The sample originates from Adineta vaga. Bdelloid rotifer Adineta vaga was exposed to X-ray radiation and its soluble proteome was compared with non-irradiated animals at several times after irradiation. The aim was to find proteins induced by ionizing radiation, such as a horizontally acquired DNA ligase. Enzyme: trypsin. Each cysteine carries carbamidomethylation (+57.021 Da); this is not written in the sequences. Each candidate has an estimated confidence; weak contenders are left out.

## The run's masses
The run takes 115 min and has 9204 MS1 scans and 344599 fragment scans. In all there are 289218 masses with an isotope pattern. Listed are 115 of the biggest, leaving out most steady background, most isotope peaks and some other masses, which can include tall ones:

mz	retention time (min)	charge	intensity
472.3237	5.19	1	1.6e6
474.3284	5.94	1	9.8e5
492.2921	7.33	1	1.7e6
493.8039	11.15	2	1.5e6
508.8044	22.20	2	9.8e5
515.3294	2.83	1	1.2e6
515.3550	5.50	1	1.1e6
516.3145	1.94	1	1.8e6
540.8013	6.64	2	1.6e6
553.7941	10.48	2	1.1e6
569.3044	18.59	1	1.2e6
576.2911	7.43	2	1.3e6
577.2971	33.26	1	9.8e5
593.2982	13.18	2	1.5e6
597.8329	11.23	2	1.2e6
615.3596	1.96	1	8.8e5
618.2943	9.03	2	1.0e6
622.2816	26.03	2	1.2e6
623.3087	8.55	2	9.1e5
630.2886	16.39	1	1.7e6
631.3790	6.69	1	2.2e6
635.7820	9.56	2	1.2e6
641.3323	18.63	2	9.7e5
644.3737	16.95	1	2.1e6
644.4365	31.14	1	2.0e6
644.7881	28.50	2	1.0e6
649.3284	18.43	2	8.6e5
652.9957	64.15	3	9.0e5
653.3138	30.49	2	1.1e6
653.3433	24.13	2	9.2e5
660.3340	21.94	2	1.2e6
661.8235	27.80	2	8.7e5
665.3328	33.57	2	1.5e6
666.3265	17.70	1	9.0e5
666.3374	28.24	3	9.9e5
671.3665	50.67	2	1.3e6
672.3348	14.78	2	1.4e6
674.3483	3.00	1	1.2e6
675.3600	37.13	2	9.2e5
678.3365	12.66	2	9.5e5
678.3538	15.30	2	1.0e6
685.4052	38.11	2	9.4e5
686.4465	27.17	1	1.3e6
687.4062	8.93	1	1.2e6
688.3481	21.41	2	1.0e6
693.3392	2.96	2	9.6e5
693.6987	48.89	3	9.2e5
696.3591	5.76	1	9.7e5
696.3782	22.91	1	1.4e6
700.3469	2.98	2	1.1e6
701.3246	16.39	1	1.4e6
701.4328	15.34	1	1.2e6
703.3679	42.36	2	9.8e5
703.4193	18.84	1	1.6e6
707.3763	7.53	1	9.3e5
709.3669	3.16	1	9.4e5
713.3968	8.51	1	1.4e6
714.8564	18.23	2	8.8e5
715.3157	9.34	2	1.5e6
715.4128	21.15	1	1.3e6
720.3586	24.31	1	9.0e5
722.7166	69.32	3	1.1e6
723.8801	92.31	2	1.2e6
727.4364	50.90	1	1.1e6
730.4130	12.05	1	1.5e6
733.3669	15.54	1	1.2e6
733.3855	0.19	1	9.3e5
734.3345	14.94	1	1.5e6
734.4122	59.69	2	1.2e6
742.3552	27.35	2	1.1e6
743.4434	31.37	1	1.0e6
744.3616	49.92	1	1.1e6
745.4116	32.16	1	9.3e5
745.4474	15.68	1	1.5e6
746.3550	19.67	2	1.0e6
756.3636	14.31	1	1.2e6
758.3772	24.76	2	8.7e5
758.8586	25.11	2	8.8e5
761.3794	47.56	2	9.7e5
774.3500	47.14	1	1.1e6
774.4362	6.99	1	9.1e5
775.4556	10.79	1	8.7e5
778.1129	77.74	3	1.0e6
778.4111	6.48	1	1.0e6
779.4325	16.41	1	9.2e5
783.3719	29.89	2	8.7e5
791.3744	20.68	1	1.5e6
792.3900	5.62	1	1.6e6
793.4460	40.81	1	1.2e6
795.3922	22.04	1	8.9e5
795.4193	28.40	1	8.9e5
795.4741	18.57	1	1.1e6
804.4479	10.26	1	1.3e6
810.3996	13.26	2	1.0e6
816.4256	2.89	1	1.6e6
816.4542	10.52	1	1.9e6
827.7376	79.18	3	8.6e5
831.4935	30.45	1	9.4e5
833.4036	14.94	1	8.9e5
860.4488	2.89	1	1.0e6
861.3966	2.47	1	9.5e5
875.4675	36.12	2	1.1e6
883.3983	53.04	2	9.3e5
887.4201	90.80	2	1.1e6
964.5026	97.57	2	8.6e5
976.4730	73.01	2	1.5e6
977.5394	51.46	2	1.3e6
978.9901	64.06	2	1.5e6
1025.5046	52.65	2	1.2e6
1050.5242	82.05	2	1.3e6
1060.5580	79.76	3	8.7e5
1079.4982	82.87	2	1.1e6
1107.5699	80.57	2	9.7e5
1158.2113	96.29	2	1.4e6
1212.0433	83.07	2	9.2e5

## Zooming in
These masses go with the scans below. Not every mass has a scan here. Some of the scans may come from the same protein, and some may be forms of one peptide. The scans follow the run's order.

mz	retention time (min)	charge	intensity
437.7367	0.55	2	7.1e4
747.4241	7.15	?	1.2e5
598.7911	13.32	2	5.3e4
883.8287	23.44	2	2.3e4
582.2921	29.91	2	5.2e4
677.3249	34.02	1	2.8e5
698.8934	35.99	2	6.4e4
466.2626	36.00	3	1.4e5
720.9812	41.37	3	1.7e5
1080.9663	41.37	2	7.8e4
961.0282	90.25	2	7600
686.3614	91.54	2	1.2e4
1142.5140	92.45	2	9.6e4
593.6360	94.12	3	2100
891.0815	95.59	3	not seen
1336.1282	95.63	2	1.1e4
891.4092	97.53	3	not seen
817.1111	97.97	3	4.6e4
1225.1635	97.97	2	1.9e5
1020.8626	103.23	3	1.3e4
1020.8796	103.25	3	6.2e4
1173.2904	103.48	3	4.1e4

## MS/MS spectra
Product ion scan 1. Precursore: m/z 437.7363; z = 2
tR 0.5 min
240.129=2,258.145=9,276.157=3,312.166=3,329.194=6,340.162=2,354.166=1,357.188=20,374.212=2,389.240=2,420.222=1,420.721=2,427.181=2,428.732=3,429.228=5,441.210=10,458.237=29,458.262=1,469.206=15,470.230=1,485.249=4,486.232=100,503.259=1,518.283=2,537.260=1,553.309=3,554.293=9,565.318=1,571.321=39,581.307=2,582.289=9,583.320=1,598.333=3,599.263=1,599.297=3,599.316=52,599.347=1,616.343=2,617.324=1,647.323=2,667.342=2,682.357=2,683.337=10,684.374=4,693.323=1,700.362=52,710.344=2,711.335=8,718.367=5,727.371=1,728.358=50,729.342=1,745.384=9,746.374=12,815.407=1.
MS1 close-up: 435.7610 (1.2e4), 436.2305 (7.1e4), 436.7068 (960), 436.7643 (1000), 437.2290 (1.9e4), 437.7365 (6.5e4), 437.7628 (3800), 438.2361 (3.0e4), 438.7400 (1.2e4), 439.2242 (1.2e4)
Marked peaks:
276.157	y(2)+ +EK
389.240	y(3)+ +I
518.283	y(4)+ +E
647.323	y(5)+ +E
718.367	y(6)+ +A
357.188	b(3)+ +RAE
486.232	b(4)+ +E
599.316	b(5)+ +I
728.358	b(6)+ +E
258.145	y(2)-H2O+
340.162	b(3)-NH3+
469.206	b(4)-NH3+
581.307	b(5)-H2O+
582.289	b(5)-NH3+
710.344	b(6)-H2O+
711.335	b(6)-NH3+
329.194	a(3)+
458.237	a(4)+
571.321	a(5)+
700.362	a(6)+
428.732	precursor-H2O++
Assignment: RAEEIEK (low, 45%); RAEELEK (low, 45%)
Mass alone cannot separate the I and L versions.

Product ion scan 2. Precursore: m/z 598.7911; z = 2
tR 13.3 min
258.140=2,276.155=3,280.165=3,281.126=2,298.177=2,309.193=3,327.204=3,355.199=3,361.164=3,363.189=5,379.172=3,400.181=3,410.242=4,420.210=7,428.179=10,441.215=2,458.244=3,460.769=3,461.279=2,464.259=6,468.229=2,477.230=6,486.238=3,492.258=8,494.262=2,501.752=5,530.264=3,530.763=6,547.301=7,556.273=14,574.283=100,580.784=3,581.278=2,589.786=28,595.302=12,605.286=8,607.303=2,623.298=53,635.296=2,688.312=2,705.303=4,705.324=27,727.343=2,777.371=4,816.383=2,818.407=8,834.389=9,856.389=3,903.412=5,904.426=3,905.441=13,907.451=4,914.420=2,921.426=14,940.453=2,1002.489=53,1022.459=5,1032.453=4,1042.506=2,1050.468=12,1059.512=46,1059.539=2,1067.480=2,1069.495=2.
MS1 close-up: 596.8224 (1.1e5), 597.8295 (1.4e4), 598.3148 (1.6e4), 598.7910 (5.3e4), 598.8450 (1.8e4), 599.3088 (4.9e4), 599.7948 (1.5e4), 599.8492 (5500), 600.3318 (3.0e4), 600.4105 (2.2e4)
Marked peaks:
276.155	y(2)+ +EK
363.189	y(3)+ +S
420.210	y(4)+ +G
477.230	y(5)+ +G
574.283	y(6)+ +P
705.324	y(7)+ +M
818.407	y(8)+ +L
905.441	y(9)+ +S
1002.489	y(10)+ +P
501.752	y(10)++
1059.512	y(11)+ +G
530.264	y(11)++
379.172	b(4)+
492.258	b(5)+ +L
623.298	b(6)+ +M
777.371	b(8)+ +PG
834.389	b(9)+ +G
921.426	b(10)+ +S
1050.468	b(11)+ +E
556.273	y(6)-H2O+
361.164	b(4)-H2O+
605.286	b(6)-H2O+
816.383	b(9)-H2O+
903.412	b(10)-H2O+
1032.453	b(11)-H2O+
464.259	a(5)+
595.302	a(6)+
589.786	precursor-H2O++
280.165	internal PSL-H2O
298.177	internal PSL
355.199	internal GPSL
428.179	internal PGGSE
Assignment: HGPSLMPGGSEK (very high, 99%)

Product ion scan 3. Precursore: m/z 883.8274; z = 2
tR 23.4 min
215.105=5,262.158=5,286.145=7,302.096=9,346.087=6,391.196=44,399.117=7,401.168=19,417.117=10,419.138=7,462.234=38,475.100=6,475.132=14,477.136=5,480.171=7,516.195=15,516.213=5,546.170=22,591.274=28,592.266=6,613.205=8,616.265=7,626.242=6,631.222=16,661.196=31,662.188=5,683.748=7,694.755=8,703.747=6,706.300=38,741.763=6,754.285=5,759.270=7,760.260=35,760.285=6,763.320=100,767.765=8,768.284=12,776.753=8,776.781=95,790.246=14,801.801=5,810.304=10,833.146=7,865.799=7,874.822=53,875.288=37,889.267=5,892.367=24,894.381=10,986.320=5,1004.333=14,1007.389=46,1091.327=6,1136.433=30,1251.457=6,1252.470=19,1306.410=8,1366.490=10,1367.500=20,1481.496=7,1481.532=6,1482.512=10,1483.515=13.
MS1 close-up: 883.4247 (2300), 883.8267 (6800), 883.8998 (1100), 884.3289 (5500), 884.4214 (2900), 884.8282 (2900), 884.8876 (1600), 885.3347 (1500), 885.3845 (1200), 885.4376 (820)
Marked peaks:
391.196	y(3)+ +SRE
462.234	y(4)+ +A
591.274	y(5)+ +E
706.300	y(6)+ +D
763.320	y(7)+ +G
892.367	y(8)+ +E
1136.433	y(10)+ +DE
1251.457	y(11)+ +D
626.242	y(11)++
1366.490	y(12)+ +D
683.748	y(12)++
1481.532	y(13)+ +D
286.145	b(3)+ +EVG
401.168	b(4)+ +D
516.195	b(5)+ +D
631.222	b(6)+ +D
875.288	b(8)+ +DE
1004.333	b(9)+ +E
810.304	b(15)++
613.205	b(6)-H2O+
986.320	b(9)-H2O+
801.801	b(15)-NH3++
874.822	precursor-H2O++
302.096	internal EGD
346.087	internal DDD
475.132	internal DDDE
Assignment: EVGDDDDEEGDEASRE (high, 95%)

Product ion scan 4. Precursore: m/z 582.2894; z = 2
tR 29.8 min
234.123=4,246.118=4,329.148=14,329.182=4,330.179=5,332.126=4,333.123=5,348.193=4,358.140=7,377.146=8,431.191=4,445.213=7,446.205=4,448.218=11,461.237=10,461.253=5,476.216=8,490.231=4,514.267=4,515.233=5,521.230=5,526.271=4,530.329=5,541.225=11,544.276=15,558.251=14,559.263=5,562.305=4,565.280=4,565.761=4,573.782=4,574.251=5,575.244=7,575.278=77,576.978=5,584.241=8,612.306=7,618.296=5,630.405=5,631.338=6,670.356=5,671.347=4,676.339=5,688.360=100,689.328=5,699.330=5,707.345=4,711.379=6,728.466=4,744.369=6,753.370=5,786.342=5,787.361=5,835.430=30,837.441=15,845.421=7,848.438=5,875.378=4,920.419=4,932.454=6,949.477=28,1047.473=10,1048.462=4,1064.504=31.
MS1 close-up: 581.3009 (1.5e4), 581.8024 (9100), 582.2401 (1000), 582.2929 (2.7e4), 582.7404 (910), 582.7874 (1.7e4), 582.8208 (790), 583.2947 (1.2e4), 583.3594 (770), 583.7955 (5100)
Marked peaks:
461.237	y(4)+
575.278	y(5)+ +N
688.360	y(6)+ +L
835.430	y(7)+ +F
949.477	y(8)+ +N
1064.504	y(9)+ +D
329.148	b(3)+ +VDN
476.216	b(4)+ +F
329.182	y(3)-H2O+
558.251	y(5)-NH3+
670.356	y(6)-H2O+
671.347	y(6)-NH3+
932.454	y(8)-NH3+
1047.473	y(9)-NH3+
448.218	a(4)+
573.782	precursor-NH3++
377.146	internal DNF
490.231	internal DNFL
Assignment: VDNFLNNEAK (very high, 99%)

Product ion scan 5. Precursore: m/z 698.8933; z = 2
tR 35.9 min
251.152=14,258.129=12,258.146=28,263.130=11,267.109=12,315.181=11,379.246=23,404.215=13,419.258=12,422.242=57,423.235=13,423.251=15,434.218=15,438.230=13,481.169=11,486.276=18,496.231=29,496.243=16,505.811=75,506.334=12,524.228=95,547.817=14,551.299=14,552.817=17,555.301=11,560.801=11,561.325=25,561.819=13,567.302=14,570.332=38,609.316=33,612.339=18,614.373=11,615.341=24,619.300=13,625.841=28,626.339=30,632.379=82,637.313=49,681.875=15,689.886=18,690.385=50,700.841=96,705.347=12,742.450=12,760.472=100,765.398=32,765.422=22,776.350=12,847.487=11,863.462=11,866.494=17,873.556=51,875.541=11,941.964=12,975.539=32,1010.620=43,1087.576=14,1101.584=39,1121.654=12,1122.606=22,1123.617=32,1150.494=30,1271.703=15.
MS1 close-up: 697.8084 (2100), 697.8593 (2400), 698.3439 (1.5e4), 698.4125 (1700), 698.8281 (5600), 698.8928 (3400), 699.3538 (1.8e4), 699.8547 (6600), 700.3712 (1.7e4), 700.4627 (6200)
Marked peaks: no assignments
Assignment: unidentified

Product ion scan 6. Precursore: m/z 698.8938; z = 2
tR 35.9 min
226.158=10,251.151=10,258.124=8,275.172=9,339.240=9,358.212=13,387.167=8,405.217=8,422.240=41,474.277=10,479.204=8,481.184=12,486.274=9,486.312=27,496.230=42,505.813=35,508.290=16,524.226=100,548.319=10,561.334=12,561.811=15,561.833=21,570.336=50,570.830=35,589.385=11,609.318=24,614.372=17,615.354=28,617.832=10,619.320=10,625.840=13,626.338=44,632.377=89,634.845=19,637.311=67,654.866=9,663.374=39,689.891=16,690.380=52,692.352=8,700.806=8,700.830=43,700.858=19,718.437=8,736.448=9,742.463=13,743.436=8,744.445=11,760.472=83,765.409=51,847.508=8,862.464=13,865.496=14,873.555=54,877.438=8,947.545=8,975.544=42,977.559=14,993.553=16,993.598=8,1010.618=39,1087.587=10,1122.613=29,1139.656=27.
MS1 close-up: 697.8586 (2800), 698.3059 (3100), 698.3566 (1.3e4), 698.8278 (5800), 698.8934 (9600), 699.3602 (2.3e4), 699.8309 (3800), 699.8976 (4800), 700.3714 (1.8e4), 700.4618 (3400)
Marked peaks: no assignments
Assignment: unassigned

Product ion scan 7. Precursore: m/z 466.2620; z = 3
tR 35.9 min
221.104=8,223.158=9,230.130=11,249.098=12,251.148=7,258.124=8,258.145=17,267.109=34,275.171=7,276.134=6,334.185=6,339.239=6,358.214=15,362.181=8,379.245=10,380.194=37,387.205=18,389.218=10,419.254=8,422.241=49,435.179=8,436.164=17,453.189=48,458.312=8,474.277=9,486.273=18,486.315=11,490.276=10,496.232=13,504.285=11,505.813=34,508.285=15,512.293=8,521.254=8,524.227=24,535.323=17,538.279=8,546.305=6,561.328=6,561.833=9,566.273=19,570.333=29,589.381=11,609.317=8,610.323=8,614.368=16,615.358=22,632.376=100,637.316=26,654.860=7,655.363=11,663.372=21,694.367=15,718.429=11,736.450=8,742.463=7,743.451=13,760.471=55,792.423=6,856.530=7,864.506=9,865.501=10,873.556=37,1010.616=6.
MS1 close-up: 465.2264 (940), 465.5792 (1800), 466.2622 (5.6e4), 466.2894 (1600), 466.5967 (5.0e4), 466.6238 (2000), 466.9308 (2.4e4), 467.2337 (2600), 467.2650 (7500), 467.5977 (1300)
Marked peaks: no assignments
Assignment: not identified

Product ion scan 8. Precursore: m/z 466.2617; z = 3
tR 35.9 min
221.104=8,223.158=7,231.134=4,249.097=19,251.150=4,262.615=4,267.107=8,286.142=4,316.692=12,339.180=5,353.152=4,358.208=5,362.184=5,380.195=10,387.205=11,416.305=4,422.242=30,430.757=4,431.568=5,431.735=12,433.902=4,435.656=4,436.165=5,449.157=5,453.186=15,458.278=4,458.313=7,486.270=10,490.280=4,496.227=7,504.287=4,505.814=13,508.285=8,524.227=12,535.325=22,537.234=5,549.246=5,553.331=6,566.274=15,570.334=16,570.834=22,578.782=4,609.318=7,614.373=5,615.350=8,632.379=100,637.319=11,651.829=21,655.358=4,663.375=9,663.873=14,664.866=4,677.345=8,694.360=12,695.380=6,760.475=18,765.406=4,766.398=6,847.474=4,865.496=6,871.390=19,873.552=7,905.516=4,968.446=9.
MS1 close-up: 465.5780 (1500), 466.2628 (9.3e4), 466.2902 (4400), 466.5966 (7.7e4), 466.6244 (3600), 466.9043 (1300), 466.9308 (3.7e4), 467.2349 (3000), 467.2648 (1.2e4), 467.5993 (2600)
Marked peaks: no assignments
Assignment: none found

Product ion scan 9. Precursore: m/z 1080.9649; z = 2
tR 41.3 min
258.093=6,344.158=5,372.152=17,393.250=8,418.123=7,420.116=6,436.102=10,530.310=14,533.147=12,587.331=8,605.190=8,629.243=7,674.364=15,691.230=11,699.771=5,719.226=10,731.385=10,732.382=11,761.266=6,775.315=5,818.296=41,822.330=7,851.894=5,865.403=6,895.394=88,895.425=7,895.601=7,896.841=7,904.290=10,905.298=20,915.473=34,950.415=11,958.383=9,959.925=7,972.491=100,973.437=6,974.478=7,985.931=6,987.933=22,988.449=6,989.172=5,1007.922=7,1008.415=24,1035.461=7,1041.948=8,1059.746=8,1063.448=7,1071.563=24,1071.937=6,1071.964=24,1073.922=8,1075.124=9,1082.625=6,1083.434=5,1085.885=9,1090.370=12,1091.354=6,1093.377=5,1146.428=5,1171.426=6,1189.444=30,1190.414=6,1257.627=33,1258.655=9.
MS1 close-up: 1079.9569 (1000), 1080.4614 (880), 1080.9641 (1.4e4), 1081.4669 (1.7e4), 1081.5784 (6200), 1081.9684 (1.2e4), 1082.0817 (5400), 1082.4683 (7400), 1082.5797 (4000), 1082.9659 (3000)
Marked peaks:
393.250	y(3)+ +FVK
530.310	y(4)+ +H
587.331	y(5)+ +G
674.364	y(6)+ +S
731.385	y(7)+ +G
915.473	y(9)+ +PS
972.491	y(10)+ +G
1071.563	y(11)+ +V
1257.627	y(12)+ +W
895.394	y(16)++
987.933	y(18)++ +GQ
372.152	b(4)+
629.243	b(6)+ +PC
904.290	b(8)+ +CD
1090.370	b(9)+ +W
1189.444	b(10)+ +V
958.383	b(18)++
1007.922	b(19)++ +V
950.415	y(17)-H2O++
1171.426	b(10)-H2O+
344.158	a(4)+
1071.964	precursor-H2O++
258.093	internal PC
418.123	internal PCC
533.147	internal PCCD
719.226	internal PCCDW
818.296	internal PCCDWV
Assignment: ADGQPCCDWVGPSGSGHFVK (very high, 99%)

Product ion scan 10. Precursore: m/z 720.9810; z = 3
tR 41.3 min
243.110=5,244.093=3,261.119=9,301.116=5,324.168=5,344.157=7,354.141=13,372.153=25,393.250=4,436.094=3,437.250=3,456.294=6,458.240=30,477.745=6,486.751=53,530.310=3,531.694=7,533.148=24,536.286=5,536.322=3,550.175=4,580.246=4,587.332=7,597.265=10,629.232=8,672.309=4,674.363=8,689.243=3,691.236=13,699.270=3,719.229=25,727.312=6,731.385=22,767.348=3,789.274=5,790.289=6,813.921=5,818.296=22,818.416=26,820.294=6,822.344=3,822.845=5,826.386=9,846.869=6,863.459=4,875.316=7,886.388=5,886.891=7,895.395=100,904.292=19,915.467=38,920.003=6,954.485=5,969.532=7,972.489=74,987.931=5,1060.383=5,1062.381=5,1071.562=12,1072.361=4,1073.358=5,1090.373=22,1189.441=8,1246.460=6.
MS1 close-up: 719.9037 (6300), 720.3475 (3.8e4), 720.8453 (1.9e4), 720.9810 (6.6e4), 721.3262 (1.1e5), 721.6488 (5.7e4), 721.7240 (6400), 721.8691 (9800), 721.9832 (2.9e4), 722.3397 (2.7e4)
Same neutral mass as scan 9, in a different charge state and at about the same time. Shared peaks include that scan's y(5)+, y(6)+, y(7)+, y(9)+, y(10)+, y(11)+, y(16)++ and y(18)++.
Marked peaks:
393.250	y(3)+ +FVK
530.310	y(4)+ +H
587.332	y(5)+ +G
674.363	y(6)+ +S
731.385	y(7)+ +G
818.416	y(8)+ +S
915.467	y(9)+ +P
458.240	y(9)++
972.489	y(10)+ +G
486.751	y(10)++
1071.562	y(11)+ +V
536.286	y(11)++
846.869	y(15)++
895.395	y(16)++ +P
987.931	y(18)++ +GQ
244.093	b(3)+ +ADG
372.153	b(4)+ +Q
629.232	b(6)+ +PC
789.274	b(7)+ +C
904.292	b(8)+ +D
1090.373	b(9)+ +W
1189.441	b(10)+ +V
1246.460	b(11)+ +G
954.485	y(10)-H2O+
477.745	y(10)-H2O++
886.388	y(16)-H2O++
886.891	y(16)-NH3++
354.141	b(4)-H2O+
1072.361	b(9)-H2O+
1073.358	b(9)-NH3+
344.157	a(4)+
1062.381	a(9)+
301.116	internal DGQ
436.094	internal CCD
533.148	internal PCCD
719.229	internal PCCDW
818.296	internal PCCDWV
Assignment: ADGQPCCDWVGPSGSGHFVK (very high, 99%)
Probable second peptide in the scan: SHVIVMAATNRPNSIDPALR/3 at m/z 721.39, with b(3)+ 324.168, b(4)+ 437.250, y(4)+ 456.294, b(5)+ 536.322

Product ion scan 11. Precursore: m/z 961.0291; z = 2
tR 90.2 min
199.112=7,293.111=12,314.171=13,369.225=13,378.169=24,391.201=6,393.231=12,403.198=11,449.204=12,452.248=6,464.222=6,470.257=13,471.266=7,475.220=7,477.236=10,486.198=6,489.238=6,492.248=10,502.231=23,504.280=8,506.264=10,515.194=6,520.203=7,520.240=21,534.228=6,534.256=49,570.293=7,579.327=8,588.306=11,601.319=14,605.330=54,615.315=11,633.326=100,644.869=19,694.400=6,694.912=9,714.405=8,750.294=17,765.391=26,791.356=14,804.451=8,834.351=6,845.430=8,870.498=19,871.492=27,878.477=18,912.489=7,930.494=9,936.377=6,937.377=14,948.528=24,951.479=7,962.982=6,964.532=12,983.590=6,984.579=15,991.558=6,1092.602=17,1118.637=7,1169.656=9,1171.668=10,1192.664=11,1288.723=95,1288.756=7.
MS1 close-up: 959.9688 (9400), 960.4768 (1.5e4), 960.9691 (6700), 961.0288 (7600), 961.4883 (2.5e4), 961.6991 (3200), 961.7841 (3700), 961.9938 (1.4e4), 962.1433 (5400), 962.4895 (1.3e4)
Marked peaks:
393.231	y(3)+ +FAR
579.327	y(5)+ +SV
765.391	y(7)+ +GE
878.477	y(8)+ +I
991.558	y(9)+ +L
1092.602	y(10)+ +T
1288.723	y(12)+ +PV
644.869	y(12)++
694.400	y(13)++ +V
804.451	y(15)++ +YG
314.171	b(3)+ +ALE
477.236	b(4)+ +Y
534.256	b(5)+ +G
633.326	b(6)+ +V
930.494	b(9)+ +PVT
714.405	y(14)-NH3++
615.315	b(6)-H2O+
912.489	b(9)-H2O+
506.264	a(5)+
605.330	a(6)+
293.111	internal EY
449.204	internal EYGV
Assignment: ALEYGVPVTLIGESVFAR (very high, 99%)

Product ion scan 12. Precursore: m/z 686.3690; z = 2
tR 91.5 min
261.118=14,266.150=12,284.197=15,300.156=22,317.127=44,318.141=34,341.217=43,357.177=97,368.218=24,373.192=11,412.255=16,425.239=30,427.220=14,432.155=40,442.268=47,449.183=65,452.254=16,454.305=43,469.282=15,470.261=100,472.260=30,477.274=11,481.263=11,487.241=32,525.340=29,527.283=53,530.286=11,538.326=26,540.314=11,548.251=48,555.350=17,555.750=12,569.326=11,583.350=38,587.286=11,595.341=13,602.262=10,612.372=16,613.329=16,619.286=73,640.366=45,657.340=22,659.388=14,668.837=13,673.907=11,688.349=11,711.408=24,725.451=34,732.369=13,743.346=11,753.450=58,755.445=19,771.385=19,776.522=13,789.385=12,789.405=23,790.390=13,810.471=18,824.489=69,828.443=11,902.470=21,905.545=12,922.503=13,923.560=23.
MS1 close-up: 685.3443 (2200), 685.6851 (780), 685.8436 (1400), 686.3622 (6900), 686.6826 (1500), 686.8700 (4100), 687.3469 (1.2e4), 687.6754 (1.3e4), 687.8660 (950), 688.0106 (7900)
Marked peaks:
261.118	y(2)+ +QN
318.141	y(3)+ +G
449.183	y(4)+ +M
548.251	y(5)+ +V
619.286	y(6)+ +A
732.369	y(7)+ +L
789.385	y(8)+ +G
902.470	y(9)+ +I
300.156	b(3)+ +ADI
357.177	b(4)+ +G
470.261	b(5)+ +L
583.350	b(6)+ +I
640.366	b(7)+ +G
753.450	b(8)+ +L
824.489	b(9)+ +A
923.560	b(10)+ +V
432.155	y(4)-NH3+
602.262	y(6)-NH3+
452.254	b(5)-H2O+
905.545	b(10)-H2O+
442.268	a(5)+
555.350	a(6)+
612.372	a(7)+
725.451	a(8)+
284.197	internal IGL
317.127	internal MGQ
341.217	internal GLIG
Assignment: ADIGLIGLAVMGQN (very high, 99%)

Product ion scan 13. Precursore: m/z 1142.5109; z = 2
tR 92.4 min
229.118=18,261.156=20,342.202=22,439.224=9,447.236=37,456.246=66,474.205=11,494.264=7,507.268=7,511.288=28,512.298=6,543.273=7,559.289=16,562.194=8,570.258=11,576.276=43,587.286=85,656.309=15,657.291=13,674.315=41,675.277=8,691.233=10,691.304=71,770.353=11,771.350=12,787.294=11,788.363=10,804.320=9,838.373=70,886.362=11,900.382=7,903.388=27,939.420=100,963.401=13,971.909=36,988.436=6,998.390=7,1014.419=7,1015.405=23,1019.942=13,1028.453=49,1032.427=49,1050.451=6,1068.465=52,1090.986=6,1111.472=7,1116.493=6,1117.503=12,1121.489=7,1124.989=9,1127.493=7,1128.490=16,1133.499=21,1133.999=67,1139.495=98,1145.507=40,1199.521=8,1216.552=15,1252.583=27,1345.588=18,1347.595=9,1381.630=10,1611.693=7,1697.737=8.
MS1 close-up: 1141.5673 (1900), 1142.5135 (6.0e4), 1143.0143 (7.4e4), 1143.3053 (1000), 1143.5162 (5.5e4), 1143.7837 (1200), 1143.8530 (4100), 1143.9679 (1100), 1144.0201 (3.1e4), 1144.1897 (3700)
Marked peaks:
261.156	y(2)+ +NK
447.236	y(3)+ +W
576.276	y(4)+ +E
1068.465	y(8)+
1139.495	y(9)+ +A
570.258	y(9)++
1252.583	y(10)+ +I
1381.630	y(11)+ +E
1697.737	y(14)+ +SND
971.909	y(16)++ +NM
1028.453	y(17)++ +L
229.118	b(2)+ +DI
342.202	b(3)+ +L
456.246	b(4)+ +N
587.286	b(5)+ +M
674.315	b(6)+ +S
788.363	b(7)+ +N
903.388	b(8)+ +D
1032.427	b(9)+ +E
1145.507	b(10)+ +I
1216.552	b(11)+ +A
1050.451	y(8)-H2O+
1121.489	y(9)-H2O+
963.401	y(16)-NH3++
1019.942	y(17)-NH3++
439.224	b(4)-NH3+
656.309	b(6)-H2O+
657.291	b(6)-NH3+
770.353	b(7)-H2O+
886.362	b(8)-NH3+
1014.419	b(9)-H2O+
1015.405	b(9)-NH3+
1127.493	b(10)-H2O+
1128.490	b(10)-NH3+
1199.521	b(11)-NH3+
559.289	a(5)+
1133.499	precursor-H2O++
1133.999	precursor-NH3++
Assignment: DILNMSNDEIADT(+27.99)FTEWNK (low, 45%); DILNMSNDEIADTFT(+27.99)EWNK (low, 45%)
The doubt is over which residue is modified.

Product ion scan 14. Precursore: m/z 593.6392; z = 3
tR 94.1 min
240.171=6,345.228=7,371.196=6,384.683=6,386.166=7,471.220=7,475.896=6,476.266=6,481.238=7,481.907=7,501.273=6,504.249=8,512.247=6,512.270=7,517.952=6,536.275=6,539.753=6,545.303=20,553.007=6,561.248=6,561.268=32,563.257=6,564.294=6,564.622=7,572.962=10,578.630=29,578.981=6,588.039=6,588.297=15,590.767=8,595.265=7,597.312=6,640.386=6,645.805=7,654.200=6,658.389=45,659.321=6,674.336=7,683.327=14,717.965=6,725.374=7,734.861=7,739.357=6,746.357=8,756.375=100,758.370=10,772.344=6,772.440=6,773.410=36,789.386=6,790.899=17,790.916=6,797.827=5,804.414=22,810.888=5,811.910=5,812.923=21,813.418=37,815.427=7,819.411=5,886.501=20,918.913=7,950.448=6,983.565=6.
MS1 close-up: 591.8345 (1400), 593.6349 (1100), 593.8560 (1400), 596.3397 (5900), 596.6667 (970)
Marked peaks: no assignments
Assignment: no confident match

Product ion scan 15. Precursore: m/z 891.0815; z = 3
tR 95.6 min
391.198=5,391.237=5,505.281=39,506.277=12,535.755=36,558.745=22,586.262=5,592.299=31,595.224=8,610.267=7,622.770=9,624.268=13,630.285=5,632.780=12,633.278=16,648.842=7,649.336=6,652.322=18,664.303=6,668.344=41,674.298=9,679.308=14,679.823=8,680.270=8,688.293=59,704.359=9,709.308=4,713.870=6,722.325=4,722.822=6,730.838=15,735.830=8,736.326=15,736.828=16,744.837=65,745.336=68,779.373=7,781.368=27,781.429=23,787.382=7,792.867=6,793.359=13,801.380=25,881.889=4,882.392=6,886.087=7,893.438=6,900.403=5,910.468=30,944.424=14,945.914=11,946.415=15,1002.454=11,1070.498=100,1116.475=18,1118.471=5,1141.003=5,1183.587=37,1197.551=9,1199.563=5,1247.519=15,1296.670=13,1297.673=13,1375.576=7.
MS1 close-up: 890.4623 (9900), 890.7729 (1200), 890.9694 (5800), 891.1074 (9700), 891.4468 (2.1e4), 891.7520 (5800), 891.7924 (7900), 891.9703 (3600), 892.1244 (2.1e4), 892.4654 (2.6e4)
Marked peaks:
391.237	y(3)+ +IMK
505.281	y(4)+ +N
668.344	y(5)+ +Y
781.429	y(6)+ +I
910.468	y(7)+ +E
1070.498	y(8)+ +C
535.755	y(8)++
1183.587	y(9)+ +I
592.299	y(9)++
1296.670	y(10)+ +L
648.842	y(10)++
652.322	b(6)+
781.368	b(7)+ +E
944.424	b(8)+ +Y
1116.475	b(10)+ +GD
558.745	b(10)++
1247.519	b(11)+ +M
624.268	b(11)++
1375.576	b(12)+ +Q
688.293	b(12)++
744.837	b(13)++ +L
801.380	b(14)++ +I
945.914	b(16)++ +CE
1002.454	b(17)++ +I
1141.003	b(19)++ +YN
1197.551	b(20)++ +I
893.438	y(7)-NH3+
704.359	y(11)-NH3++
735.830	b(13)-H2O++
736.326	b(13)-NH3++
792.867	b(14)-NH3++
391.198	internal IYN
736.828	b(13)-NH3++ iso1
745.336	b(13)++ iso1
946.415	b(16)++ iso1
1297.673	y(10)+ iso1
Assignment: MVHNGIEYGDMQLICEIYNIMK (very high, 99%)

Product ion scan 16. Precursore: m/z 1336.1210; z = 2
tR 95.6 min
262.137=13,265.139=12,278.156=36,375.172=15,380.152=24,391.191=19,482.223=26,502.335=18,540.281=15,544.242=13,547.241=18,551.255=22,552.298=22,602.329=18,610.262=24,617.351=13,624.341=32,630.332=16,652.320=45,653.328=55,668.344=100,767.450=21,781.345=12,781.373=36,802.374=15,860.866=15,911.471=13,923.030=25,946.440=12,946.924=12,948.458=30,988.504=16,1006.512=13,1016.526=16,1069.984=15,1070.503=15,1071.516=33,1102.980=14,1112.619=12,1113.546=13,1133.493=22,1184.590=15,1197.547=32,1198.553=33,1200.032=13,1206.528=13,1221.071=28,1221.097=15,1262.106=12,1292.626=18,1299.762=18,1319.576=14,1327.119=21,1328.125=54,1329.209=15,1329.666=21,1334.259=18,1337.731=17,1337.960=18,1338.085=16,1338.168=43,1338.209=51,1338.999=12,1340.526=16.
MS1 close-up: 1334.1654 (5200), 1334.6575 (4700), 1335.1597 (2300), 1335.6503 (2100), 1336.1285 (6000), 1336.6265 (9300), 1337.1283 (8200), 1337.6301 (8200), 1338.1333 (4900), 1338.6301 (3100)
The same neutral mass as scan 15, at another charge and at about the same time. Recurring here: that scan's b(6)+, b(7)+, b(20)++, y(5)+ and y(8)+.
Marked peaks:
278.156	y(2)+ +MK
668.344	y(5)+ +YNI
1070.503	y(8)+ +CEI
1221.071	y(20)++
482.223	b(4)+
652.320	b(6)+ +GI
781.373	b(7)+ +E
1197.547	b(20)++
1262.106	y(21)-NH3++
1327.119	precursor-H2O++
Assignment: MVHNGIEYGDMQLICEIYNIMK (high, 90%)

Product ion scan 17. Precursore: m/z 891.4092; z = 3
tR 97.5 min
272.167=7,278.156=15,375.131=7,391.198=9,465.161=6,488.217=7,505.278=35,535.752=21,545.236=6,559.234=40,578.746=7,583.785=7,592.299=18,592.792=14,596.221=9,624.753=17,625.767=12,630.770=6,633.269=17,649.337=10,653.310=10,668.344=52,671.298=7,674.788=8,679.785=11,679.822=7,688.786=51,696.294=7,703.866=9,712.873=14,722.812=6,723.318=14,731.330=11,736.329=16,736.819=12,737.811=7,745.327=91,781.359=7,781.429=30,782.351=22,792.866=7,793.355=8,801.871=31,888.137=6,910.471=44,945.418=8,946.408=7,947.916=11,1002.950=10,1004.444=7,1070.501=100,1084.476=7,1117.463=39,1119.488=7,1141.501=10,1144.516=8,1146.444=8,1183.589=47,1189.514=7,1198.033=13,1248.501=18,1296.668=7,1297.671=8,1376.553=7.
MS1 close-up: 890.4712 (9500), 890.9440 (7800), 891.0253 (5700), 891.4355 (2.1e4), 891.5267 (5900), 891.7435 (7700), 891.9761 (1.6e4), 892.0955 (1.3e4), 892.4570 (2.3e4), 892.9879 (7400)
Compared with scan 16, the neutral mass is about 0.98 Da heavier. The peaks in common include that scan's y(2)+, y(5)+ and y(8)+. Moved by the same mass, divided by the ion's charge: scan 16's b(6)+ to 653.310, b(7)+ to 782.351, b(20)++ to 1198.033.
Marked peaks:
278.156	y(2)+ +MK
505.278	y(4)+ +NI
668.344	y(5)+ +Y
781.429	y(6)+ +I
910.471	y(7)+ +E
1070.501	y(8)+ +C
535.752	y(8)++
1183.589	y(9)+ +I
592.299	y(9)++
1296.668	y(10)+ +L
712.873	y(11)++ +Q
653.310	b(6)+
782.351	b(7)+ +E
945.418	b(8)+ +Y
1117.463	b(10)+ +GD
559.234	b(10)++
1248.501	b(11)+ +M
624.753	b(11)++
1376.553	b(12)+ +Q
688.786	b(12)++
745.327	b(13)++ +L
801.871	b(14)++ +I
946.408	b(16)++ +CE
1002.950	b(17)++ +I
1084.476	b(18)++ +Y
1141.501	b(19)++ +N
1198.033	b(20)++ +I
583.785	y(9)-NH3++
703.866	y(11)-H2O++
1144.516	y(19)-NH3++
679.785	b(12)-H2O++
736.329	b(13)-H2O++
736.819	b(13)-NH3++
792.866	b(14)-H2O++
793.355	b(14)-NH3++
1189.514	b(20)-NH3++
375.131	internal DMQ
391.198	internal IYN
465.161	internal EYGD
488.217	internal DMQL
1297.671	y(10)+ iso1
Assignment: MVHN(+0.98)GIEYGDMQLICEIYNIMK (high, 90%)

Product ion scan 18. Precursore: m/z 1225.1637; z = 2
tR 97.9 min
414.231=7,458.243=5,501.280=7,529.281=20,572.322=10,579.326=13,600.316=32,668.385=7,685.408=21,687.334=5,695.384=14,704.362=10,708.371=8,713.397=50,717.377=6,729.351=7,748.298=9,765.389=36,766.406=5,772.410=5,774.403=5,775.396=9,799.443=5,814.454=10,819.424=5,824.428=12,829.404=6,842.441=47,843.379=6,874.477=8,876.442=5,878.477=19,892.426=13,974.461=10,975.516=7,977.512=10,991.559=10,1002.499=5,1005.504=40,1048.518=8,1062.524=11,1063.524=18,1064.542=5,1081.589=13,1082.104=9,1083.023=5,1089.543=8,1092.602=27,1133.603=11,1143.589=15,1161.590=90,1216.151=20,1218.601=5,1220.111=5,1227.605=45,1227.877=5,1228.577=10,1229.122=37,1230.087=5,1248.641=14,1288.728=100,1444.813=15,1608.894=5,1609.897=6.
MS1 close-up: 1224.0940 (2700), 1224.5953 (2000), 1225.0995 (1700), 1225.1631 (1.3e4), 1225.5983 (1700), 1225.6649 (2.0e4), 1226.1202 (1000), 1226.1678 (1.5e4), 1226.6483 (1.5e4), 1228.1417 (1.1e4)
Relative to scan 11, the neutral mass is about 528.27 Da heavier. The peaks in common include that scan's y(5)+, y(7)+, y(8)+, y(9)+, y(10)+ and y(12)+. Shifted by that mass: that scan's b(3)+ to 842.441 (b(8)+ here), b(4)+ to 1005.504 (b(9)+ here), b(5)+ to 1062.524 (b(10)+ here), b(6)+ to 1161.590 (b(11)+ here).
Marked peaks:
579.326	y(5)+
708.371	y(6)+ +E
765.389	y(7)+ +G
878.477	y(8)+ +I
991.559	y(9)+ +L
1092.602	y(10)+ +T
1288.728	y(12)+ +PV
1444.813	y(14)+ +GV
1081.589	y(21)++
458.243	b(4)+
529.281	b(5)+ +A
600.316	b(6)+ +A
713.397	b(7)+ +L
842.441	b(8)+ +E
1005.504	b(9)+ +Y
1062.524	b(10)+ +G
1161.590	b(11)+ +V
685.408	y(13)-H2O++
695.384	b(7)-H2O+
824.428	b(8)-H2O+
1143.589	b(11)-H2O+
501.280	a(5)+
572.322	a(6)+
977.512	a(9)+
1133.603	a(11)+
1216.151	precursor-H2O++
Assignment: WTGIAALEYGVPVTLIGESVFAR (high, 95%)

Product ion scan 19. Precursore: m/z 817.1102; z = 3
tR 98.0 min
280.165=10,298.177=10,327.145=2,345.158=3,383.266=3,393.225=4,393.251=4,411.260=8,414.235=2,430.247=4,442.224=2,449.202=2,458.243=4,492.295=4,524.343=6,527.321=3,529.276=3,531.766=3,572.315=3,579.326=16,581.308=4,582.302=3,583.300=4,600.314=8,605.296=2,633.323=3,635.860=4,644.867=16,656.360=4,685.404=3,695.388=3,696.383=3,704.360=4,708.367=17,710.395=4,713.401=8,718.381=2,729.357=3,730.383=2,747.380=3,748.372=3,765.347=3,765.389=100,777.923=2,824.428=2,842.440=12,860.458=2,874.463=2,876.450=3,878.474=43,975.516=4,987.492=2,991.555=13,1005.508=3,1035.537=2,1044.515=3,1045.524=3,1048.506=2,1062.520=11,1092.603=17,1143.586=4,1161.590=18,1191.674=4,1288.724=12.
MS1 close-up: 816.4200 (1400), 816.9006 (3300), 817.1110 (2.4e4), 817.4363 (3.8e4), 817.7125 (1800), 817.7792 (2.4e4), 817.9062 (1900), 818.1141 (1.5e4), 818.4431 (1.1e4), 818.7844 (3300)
The same neutral mass as scan 18, at another charge and at about the same time. Shared peaks include scan 18's b(11)+, y(5)+, y(6)+, y(7)+, y(8)+, y(9)+, y(10)+ and y(12)+.
Marked peaks:
393.225	y(3)+ +FAR
492.295	y(4)+ +V
579.326	y(5)+ +S
708.367	y(6)+ +E
765.389	y(7)+ +G
878.474	y(8)+ +I
991.555	y(9)+ +L
1092.603	y(10)+ +T
1191.674	y(11)+ +V
1288.724	y(12)+ +P
644.867	y(12)++
345.158	b(3)+ +WTG
458.243	b(4)+ +I
529.276	b(5)+ +A
600.314	b(6)+ +A
713.401	b(7)+ +L
842.440	b(8)+ +E
1005.508	b(9)+ +Y
1062.520	b(10)+ +G
1161.590	b(11)+ +V
747.380	y(7)-H2O+
860.458	y(8)-H2O+
635.860	y(12)-H2O++
327.145	b(3)-H2O+
582.302	b(6)-H2O+
695.388	b(7)-H2O+
824.428	b(8)-H2O+
987.492	b(9)-H2O+
1044.515	b(10)-H2O+
1143.586	b(11)-H2O+
430.247	a(4)+
572.315	a(6)+
685.404	a(7)+
280.165	internal PVT-H2O
298.177	internal PVT
411.260	internal PVTL
449.202	internal EYGV
524.343	internal PVTLI
1045.524	b(10)-H2O+ iso1
Assignment: WTGIAALEYGVPVTLIGESVFAR (very high, 98%)

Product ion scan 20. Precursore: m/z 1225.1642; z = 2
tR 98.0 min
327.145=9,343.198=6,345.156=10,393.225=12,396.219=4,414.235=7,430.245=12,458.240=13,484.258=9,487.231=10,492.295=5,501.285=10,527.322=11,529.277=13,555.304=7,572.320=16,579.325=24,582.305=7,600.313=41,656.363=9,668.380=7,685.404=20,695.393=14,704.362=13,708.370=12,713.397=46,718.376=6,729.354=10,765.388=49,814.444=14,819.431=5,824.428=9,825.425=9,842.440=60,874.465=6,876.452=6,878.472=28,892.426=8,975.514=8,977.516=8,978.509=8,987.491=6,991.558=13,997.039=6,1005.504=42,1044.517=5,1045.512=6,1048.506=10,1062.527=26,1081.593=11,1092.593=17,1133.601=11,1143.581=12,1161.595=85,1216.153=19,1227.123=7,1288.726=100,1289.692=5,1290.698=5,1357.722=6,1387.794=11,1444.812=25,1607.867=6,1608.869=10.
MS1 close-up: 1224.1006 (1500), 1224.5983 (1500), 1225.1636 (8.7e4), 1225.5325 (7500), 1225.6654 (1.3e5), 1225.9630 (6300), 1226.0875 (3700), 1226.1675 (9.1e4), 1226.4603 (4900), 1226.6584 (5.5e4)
Same precursor as scan 18 and at about the same time. The peaks in common include that scan's y(5)+, y(6)+, y(7)+, y(8)+, y(9)+, y(12)+, y(14)+ and y(21)++.
Marked peaks:
393.225	y(3)+ +FAR
492.295	y(4)+ +V
579.325	y(5)+ +S
708.370	y(6)+ +E
765.388	y(7)+ +G
878.472	y(8)+ +I
991.558	y(9)+ +L
1288.726	y(12)+ +PVT
1387.794	y(13)+ +V
1444.812	y(14)+ +G
1607.867	y(15)+ +Y
1081.593	y(21)++
345.156	b(3)+ +WTG
458.240	b(4)+ +I
529.277	b(5)+ +A
600.313	b(6)+ +A
713.397	b(7)+ +L
842.440	b(8)+ +E
1005.504	b(9)+ +Y
1062.527	b(10)+ +G
1161.595	b(11)+ +V
1357.722	b(13)+ +PV
327.145	b(3)-H2O+
582.305	b(6)-H2O+
695.393	b(7)-H2O+
824.428	b(8)-H2O+
987.491	b(9)-H2O+
1044.517	b(10)-H2O+
1143.581	b(11)-H2O+
430.245	a(4)+
501.285	a(5)+
572.320	a(6)+
685.404	a(7)+
814.444	a(8)+
1133.601	a(11)+
1216.153	precursor-H2O++
343.198	internal TGIA
825.425	b(8)-H2O+ iso1
1045.512	b(10)-H2O+ iso1
1608.869	y(15)+ iso1
Assignment: WTGIAALEYGVPVTLIGESVFAR (moderate, 80%); TWGIAALEYGVPVTLIGESVFAR (very low, 20%)
Two adjacent residues could be the other way round.

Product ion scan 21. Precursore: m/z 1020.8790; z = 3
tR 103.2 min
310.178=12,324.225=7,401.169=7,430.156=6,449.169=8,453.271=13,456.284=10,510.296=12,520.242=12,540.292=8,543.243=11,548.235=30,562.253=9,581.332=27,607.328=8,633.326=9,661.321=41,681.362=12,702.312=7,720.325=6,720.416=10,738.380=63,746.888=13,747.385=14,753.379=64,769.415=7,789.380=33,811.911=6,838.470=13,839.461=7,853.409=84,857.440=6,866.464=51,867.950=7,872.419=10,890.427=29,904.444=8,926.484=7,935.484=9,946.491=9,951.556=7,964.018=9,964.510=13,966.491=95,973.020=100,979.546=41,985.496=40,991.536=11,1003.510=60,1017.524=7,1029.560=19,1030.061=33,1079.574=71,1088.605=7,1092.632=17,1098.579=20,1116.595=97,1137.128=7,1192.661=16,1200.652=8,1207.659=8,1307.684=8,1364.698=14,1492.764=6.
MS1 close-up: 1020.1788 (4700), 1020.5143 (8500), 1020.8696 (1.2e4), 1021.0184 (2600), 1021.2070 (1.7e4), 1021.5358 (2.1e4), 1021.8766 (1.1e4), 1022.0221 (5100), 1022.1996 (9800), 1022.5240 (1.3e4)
Marked peaks:
310.178	y(2)+ +YK
510.296	y(4)+ +SL
681.362	y(6)+ +GN
738.380	y(7)+ +G
853.409	y(8)+ +D
966.491	y(9)+ +I
1079.574	y(10)+ +I
540.292	y(10)++
1192.661	y(11)+ +I
1307.684	y(12)+ +D
1364.698	y(13)+ +G
1492.764	y(14)+ +Q
746.888	y(14)++
867.950	y(16)++ +LE
973.020	y(18)++ +PL
1029.560	y(19)++ +I
1200.652	y(22)++ +QTL
401.169	b(4)+
548.235	b(5)+ +F
661.321	b(6)+ +I
789.380	b(7)+ +Q
890.427	b(8)+ +T
1003.510	b(9)+ +L
1116.595	b(10)+ +I
964.018	y(18)-H2O++
964.510	y(18)-NH3++
872.419	b(8)-H2O+
985.496	b(9)-H2O+
1098.579	b(10)-H2O+
520.242	a(5)+
633.326	a(6)+
1088.605	a(10)+
430.156	internal EQGD
453.271	internal PLLE
456.284	internal IQTL
581.332	internal PLLEQ
747.385	y(14)++ iso1
1030.061	y(19)++ iso1
Assignment: AVDDFIQTLIPLLEQGDIIIDGGNSLYK (very high, 99%)

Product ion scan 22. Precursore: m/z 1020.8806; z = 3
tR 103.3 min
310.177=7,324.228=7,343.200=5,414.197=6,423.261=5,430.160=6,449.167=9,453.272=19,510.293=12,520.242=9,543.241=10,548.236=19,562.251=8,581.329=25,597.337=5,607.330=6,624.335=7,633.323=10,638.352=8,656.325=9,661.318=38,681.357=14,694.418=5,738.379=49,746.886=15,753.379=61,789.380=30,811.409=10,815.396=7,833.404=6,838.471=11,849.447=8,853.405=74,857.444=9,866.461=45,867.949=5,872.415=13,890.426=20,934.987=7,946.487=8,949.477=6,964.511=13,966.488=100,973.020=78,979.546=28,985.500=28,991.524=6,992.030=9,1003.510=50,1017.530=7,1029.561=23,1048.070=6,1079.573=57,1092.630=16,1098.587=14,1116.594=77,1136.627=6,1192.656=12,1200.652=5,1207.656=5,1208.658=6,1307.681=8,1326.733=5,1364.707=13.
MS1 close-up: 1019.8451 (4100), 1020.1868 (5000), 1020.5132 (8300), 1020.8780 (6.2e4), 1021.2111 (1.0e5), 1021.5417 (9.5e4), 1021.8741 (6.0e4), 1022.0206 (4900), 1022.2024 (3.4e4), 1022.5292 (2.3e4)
The same precursor as scan 21 and at about the same time. The peaks in common include that scan's y(11)+, y(12)+, y(13)+, y(14)++, y(16)++, y(18)++, y(19)++ and y(22)++.
Marked peaks:
310.177	y(2)+ +YK
423.261	y(3)+ +L
510.293	y(4)+ +S
624.335	y(5)+ +N
681.357	y(6)+ +G
738.379	y(7)+ +G
853.405	y(8)+ +D
966.488	y(9)+ +I
1079.573	y(10)+ +I
1192.656	y(11)+ +I
1307.681	y(12)+ +D
1364.707	y(13)+ +G
746.886	y(14)++ +Q
811.409	y(15)++ +E
867.949	y(16)++ +L
973.020	y(18)++ +PL
1029.561	y(19)++ +I
1136.627	y(21)++ +TL
1200.652	y(22)++ +Q
548.236	b(5)+
661.318	b(6)+ +I
789.380	b(7)+ +Q
890.426	b(8)+ +T
1003.510	b(9)+ +L
1116.594	b(10)+ +I
1326.733	b(12)+ +PL
964.511	y(18)-NH3++
872.415	b(8)-H2O+
985.500	b(9)-H2O+
1098.587	b(10)-H2O+
520.242	a(5)+
633.323	a(6)+
324.228	internal LIP
343.200	internal IQT
414.197	internal QGDI
430.160	internal EQGD
453.272	internal PLLE
581.329	internal PLLEQ
638.352	internal PLLEQG
Assignment: AVDDFIQTLIPLLEQGDIIIDGGNSLYK (very high, 99%)

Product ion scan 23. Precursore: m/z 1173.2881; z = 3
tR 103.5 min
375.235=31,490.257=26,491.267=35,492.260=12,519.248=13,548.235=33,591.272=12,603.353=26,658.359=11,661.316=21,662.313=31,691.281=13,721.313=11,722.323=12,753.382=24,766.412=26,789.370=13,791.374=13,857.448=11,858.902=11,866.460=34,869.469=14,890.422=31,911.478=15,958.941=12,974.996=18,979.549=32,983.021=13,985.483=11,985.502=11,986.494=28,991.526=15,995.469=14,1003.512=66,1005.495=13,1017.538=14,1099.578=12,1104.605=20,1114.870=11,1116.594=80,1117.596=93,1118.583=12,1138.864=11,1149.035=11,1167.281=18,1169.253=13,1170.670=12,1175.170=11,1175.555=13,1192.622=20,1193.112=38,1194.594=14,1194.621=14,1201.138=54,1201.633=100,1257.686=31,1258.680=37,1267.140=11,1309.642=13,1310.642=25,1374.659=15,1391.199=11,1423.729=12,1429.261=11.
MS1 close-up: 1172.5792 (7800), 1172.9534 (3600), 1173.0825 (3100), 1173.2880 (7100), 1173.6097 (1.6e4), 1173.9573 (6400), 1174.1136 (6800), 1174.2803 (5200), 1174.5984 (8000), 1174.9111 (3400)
Against scan 22, this peptide measures about 457.22 Da heavier. Shared peaks include that scan's b(5)+, b(6)+, b(7)+, b(8)+, b(9)+ and b(10)+. Moved by the same mass, divided by the ion's charge: that scan's y(8)+ to 1310.642 (y(12)+ here), y(9)+ to 1423.729 (y(13)+ here), y(18)++ to 1201.633 (y(22)++ here), y(22)++ to 1429.261 (y(26)++ here).
Marked peaks:
1310.642	y(12)+
1423.729	y(13)+ +I
911.478	y(17)++
1201.633	y(22)++
1429.261	y(26)++
548.235	b(5)+
661.316	b(6)+ +I
789.370	b(7)+ +Q
890.422	b(8)+ +T
1003.512	b(9)+ +L
1116.594	b(10)+ +I
1192.622	y(22)-H2O++
1193.112	y(22)-NH3++
985.502	b(9)-H2O+
986.494	b(9)-NH3+
1099.578	b(10)-NH3+
1167.281	precursor-H2O+++
1117.596	b(10)+ iso1
Assignment: AVDDFIQTLIPLLEQGDIIIDGGNSLYKDSVR (high, 90%)

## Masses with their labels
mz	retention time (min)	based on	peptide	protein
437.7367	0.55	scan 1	RAEEIEK (I or L uncertain)	6-phosphogluconate dehydrogenase, decarboxylating (A0A814J694)
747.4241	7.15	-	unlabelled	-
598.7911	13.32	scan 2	HGPSLMPGGSEK	6-phosphogluconate dehydrogenase, decarboxylating (A0A814J694)
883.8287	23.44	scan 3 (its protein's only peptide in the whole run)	EVGDDDDEEGDEASRE	Uncharacterized protein (A0A814PBU8) (rests on one peptide)
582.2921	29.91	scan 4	VDNFLNNEAK	6-phosphogluconate dehydrogenase, decarboxylating (A0A814J694)
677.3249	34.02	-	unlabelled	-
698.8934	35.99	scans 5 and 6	unlabelled	-
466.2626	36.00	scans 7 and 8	unlabelled	-
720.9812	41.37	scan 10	ADGQPCCDWVGPSGSGHFVK	6-phosphogluconate dehydrogenase, decarboxylating (A0A814J694)
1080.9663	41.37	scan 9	ADGQPCCDWVGPSGSGHFVK	6-phosphogluconate dehydrogenase, decarboxylating (A0A814J694)
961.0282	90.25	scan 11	ALEYGVPVTLIGESVFAR	a variant or close relative of 6-phosphogluconate dehydrogenase, decarboxylating (A0A814J694)
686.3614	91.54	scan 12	ADIGLIGLAVMGQN	6-phosphogluconate dehydrogenase, decarboxylating (A0A814J694)
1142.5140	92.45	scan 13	DILNMSNDEIADT(+27.99)FTEWNK (site uncertain)	a variant or close relative of 6-phosphogluconate dehydrogenase, decarboxylating (A0A814J694)
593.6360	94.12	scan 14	unlabelled	-
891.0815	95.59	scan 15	MVHNGIEYGDMQLICEIYNIMK	a variant or close relative of 6-phosphogluconate dehydrogenase, decarboxylating (A0A814J694)
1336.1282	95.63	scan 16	MVHNGIEYGDMQLICEIYNIMK	a variant or close relative of 6-phosphogluconate dehydrogenase, decarboxylating (A0A814J694)
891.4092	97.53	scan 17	MVHN(+0.98)GIEYGDMQLICEIYNIMK	a variant or close relative of 6-phosphogluconate dehydrogenase, decarboxylating (A0A814J694)
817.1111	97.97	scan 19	WTGIAALEYGVPVTLIGESVFAR	a variant or close relative of 6-phosphogluconate dehydrogenase, decarboxylating (A0A814J694)
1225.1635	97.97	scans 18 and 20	WTGIAALEYGVPVTLIGESVFAR	a variant or close relative of 6-phosphogluconate dehydrogenase, decarboxylating (A0A814J694)
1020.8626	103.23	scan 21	AVDDFIQTLIPLLEQGDIIIDGGNSLYK	6-phosphogluconate dehydrogenase, decarboxylating (A0A814J694)
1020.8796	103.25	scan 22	AVDDFIQTLIPLLEQGDIIIDGGNSLYK	6-phosphogluconate dehydrogenase, decarboxylating (A0A814J694)
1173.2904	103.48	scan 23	AVDDFIQTLIPLLEQGDIIIDGGNSLYKDSVR	6-phosphogluconate dehydrogenase, decarboxylating (A0A814J694)

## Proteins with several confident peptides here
- Scans 1, 2, 4, 9, 10, 11, 12, 13, 15, 16, 17, 18, 19, 21, 22 and 23: 11 peptides of 6-phosphogluconate dehydrogenase, decarboxylating (EDS130_LOCUS16559, A0A814J694, Adineta ricciae) or of its close relatives. Scan 20 may belong here too.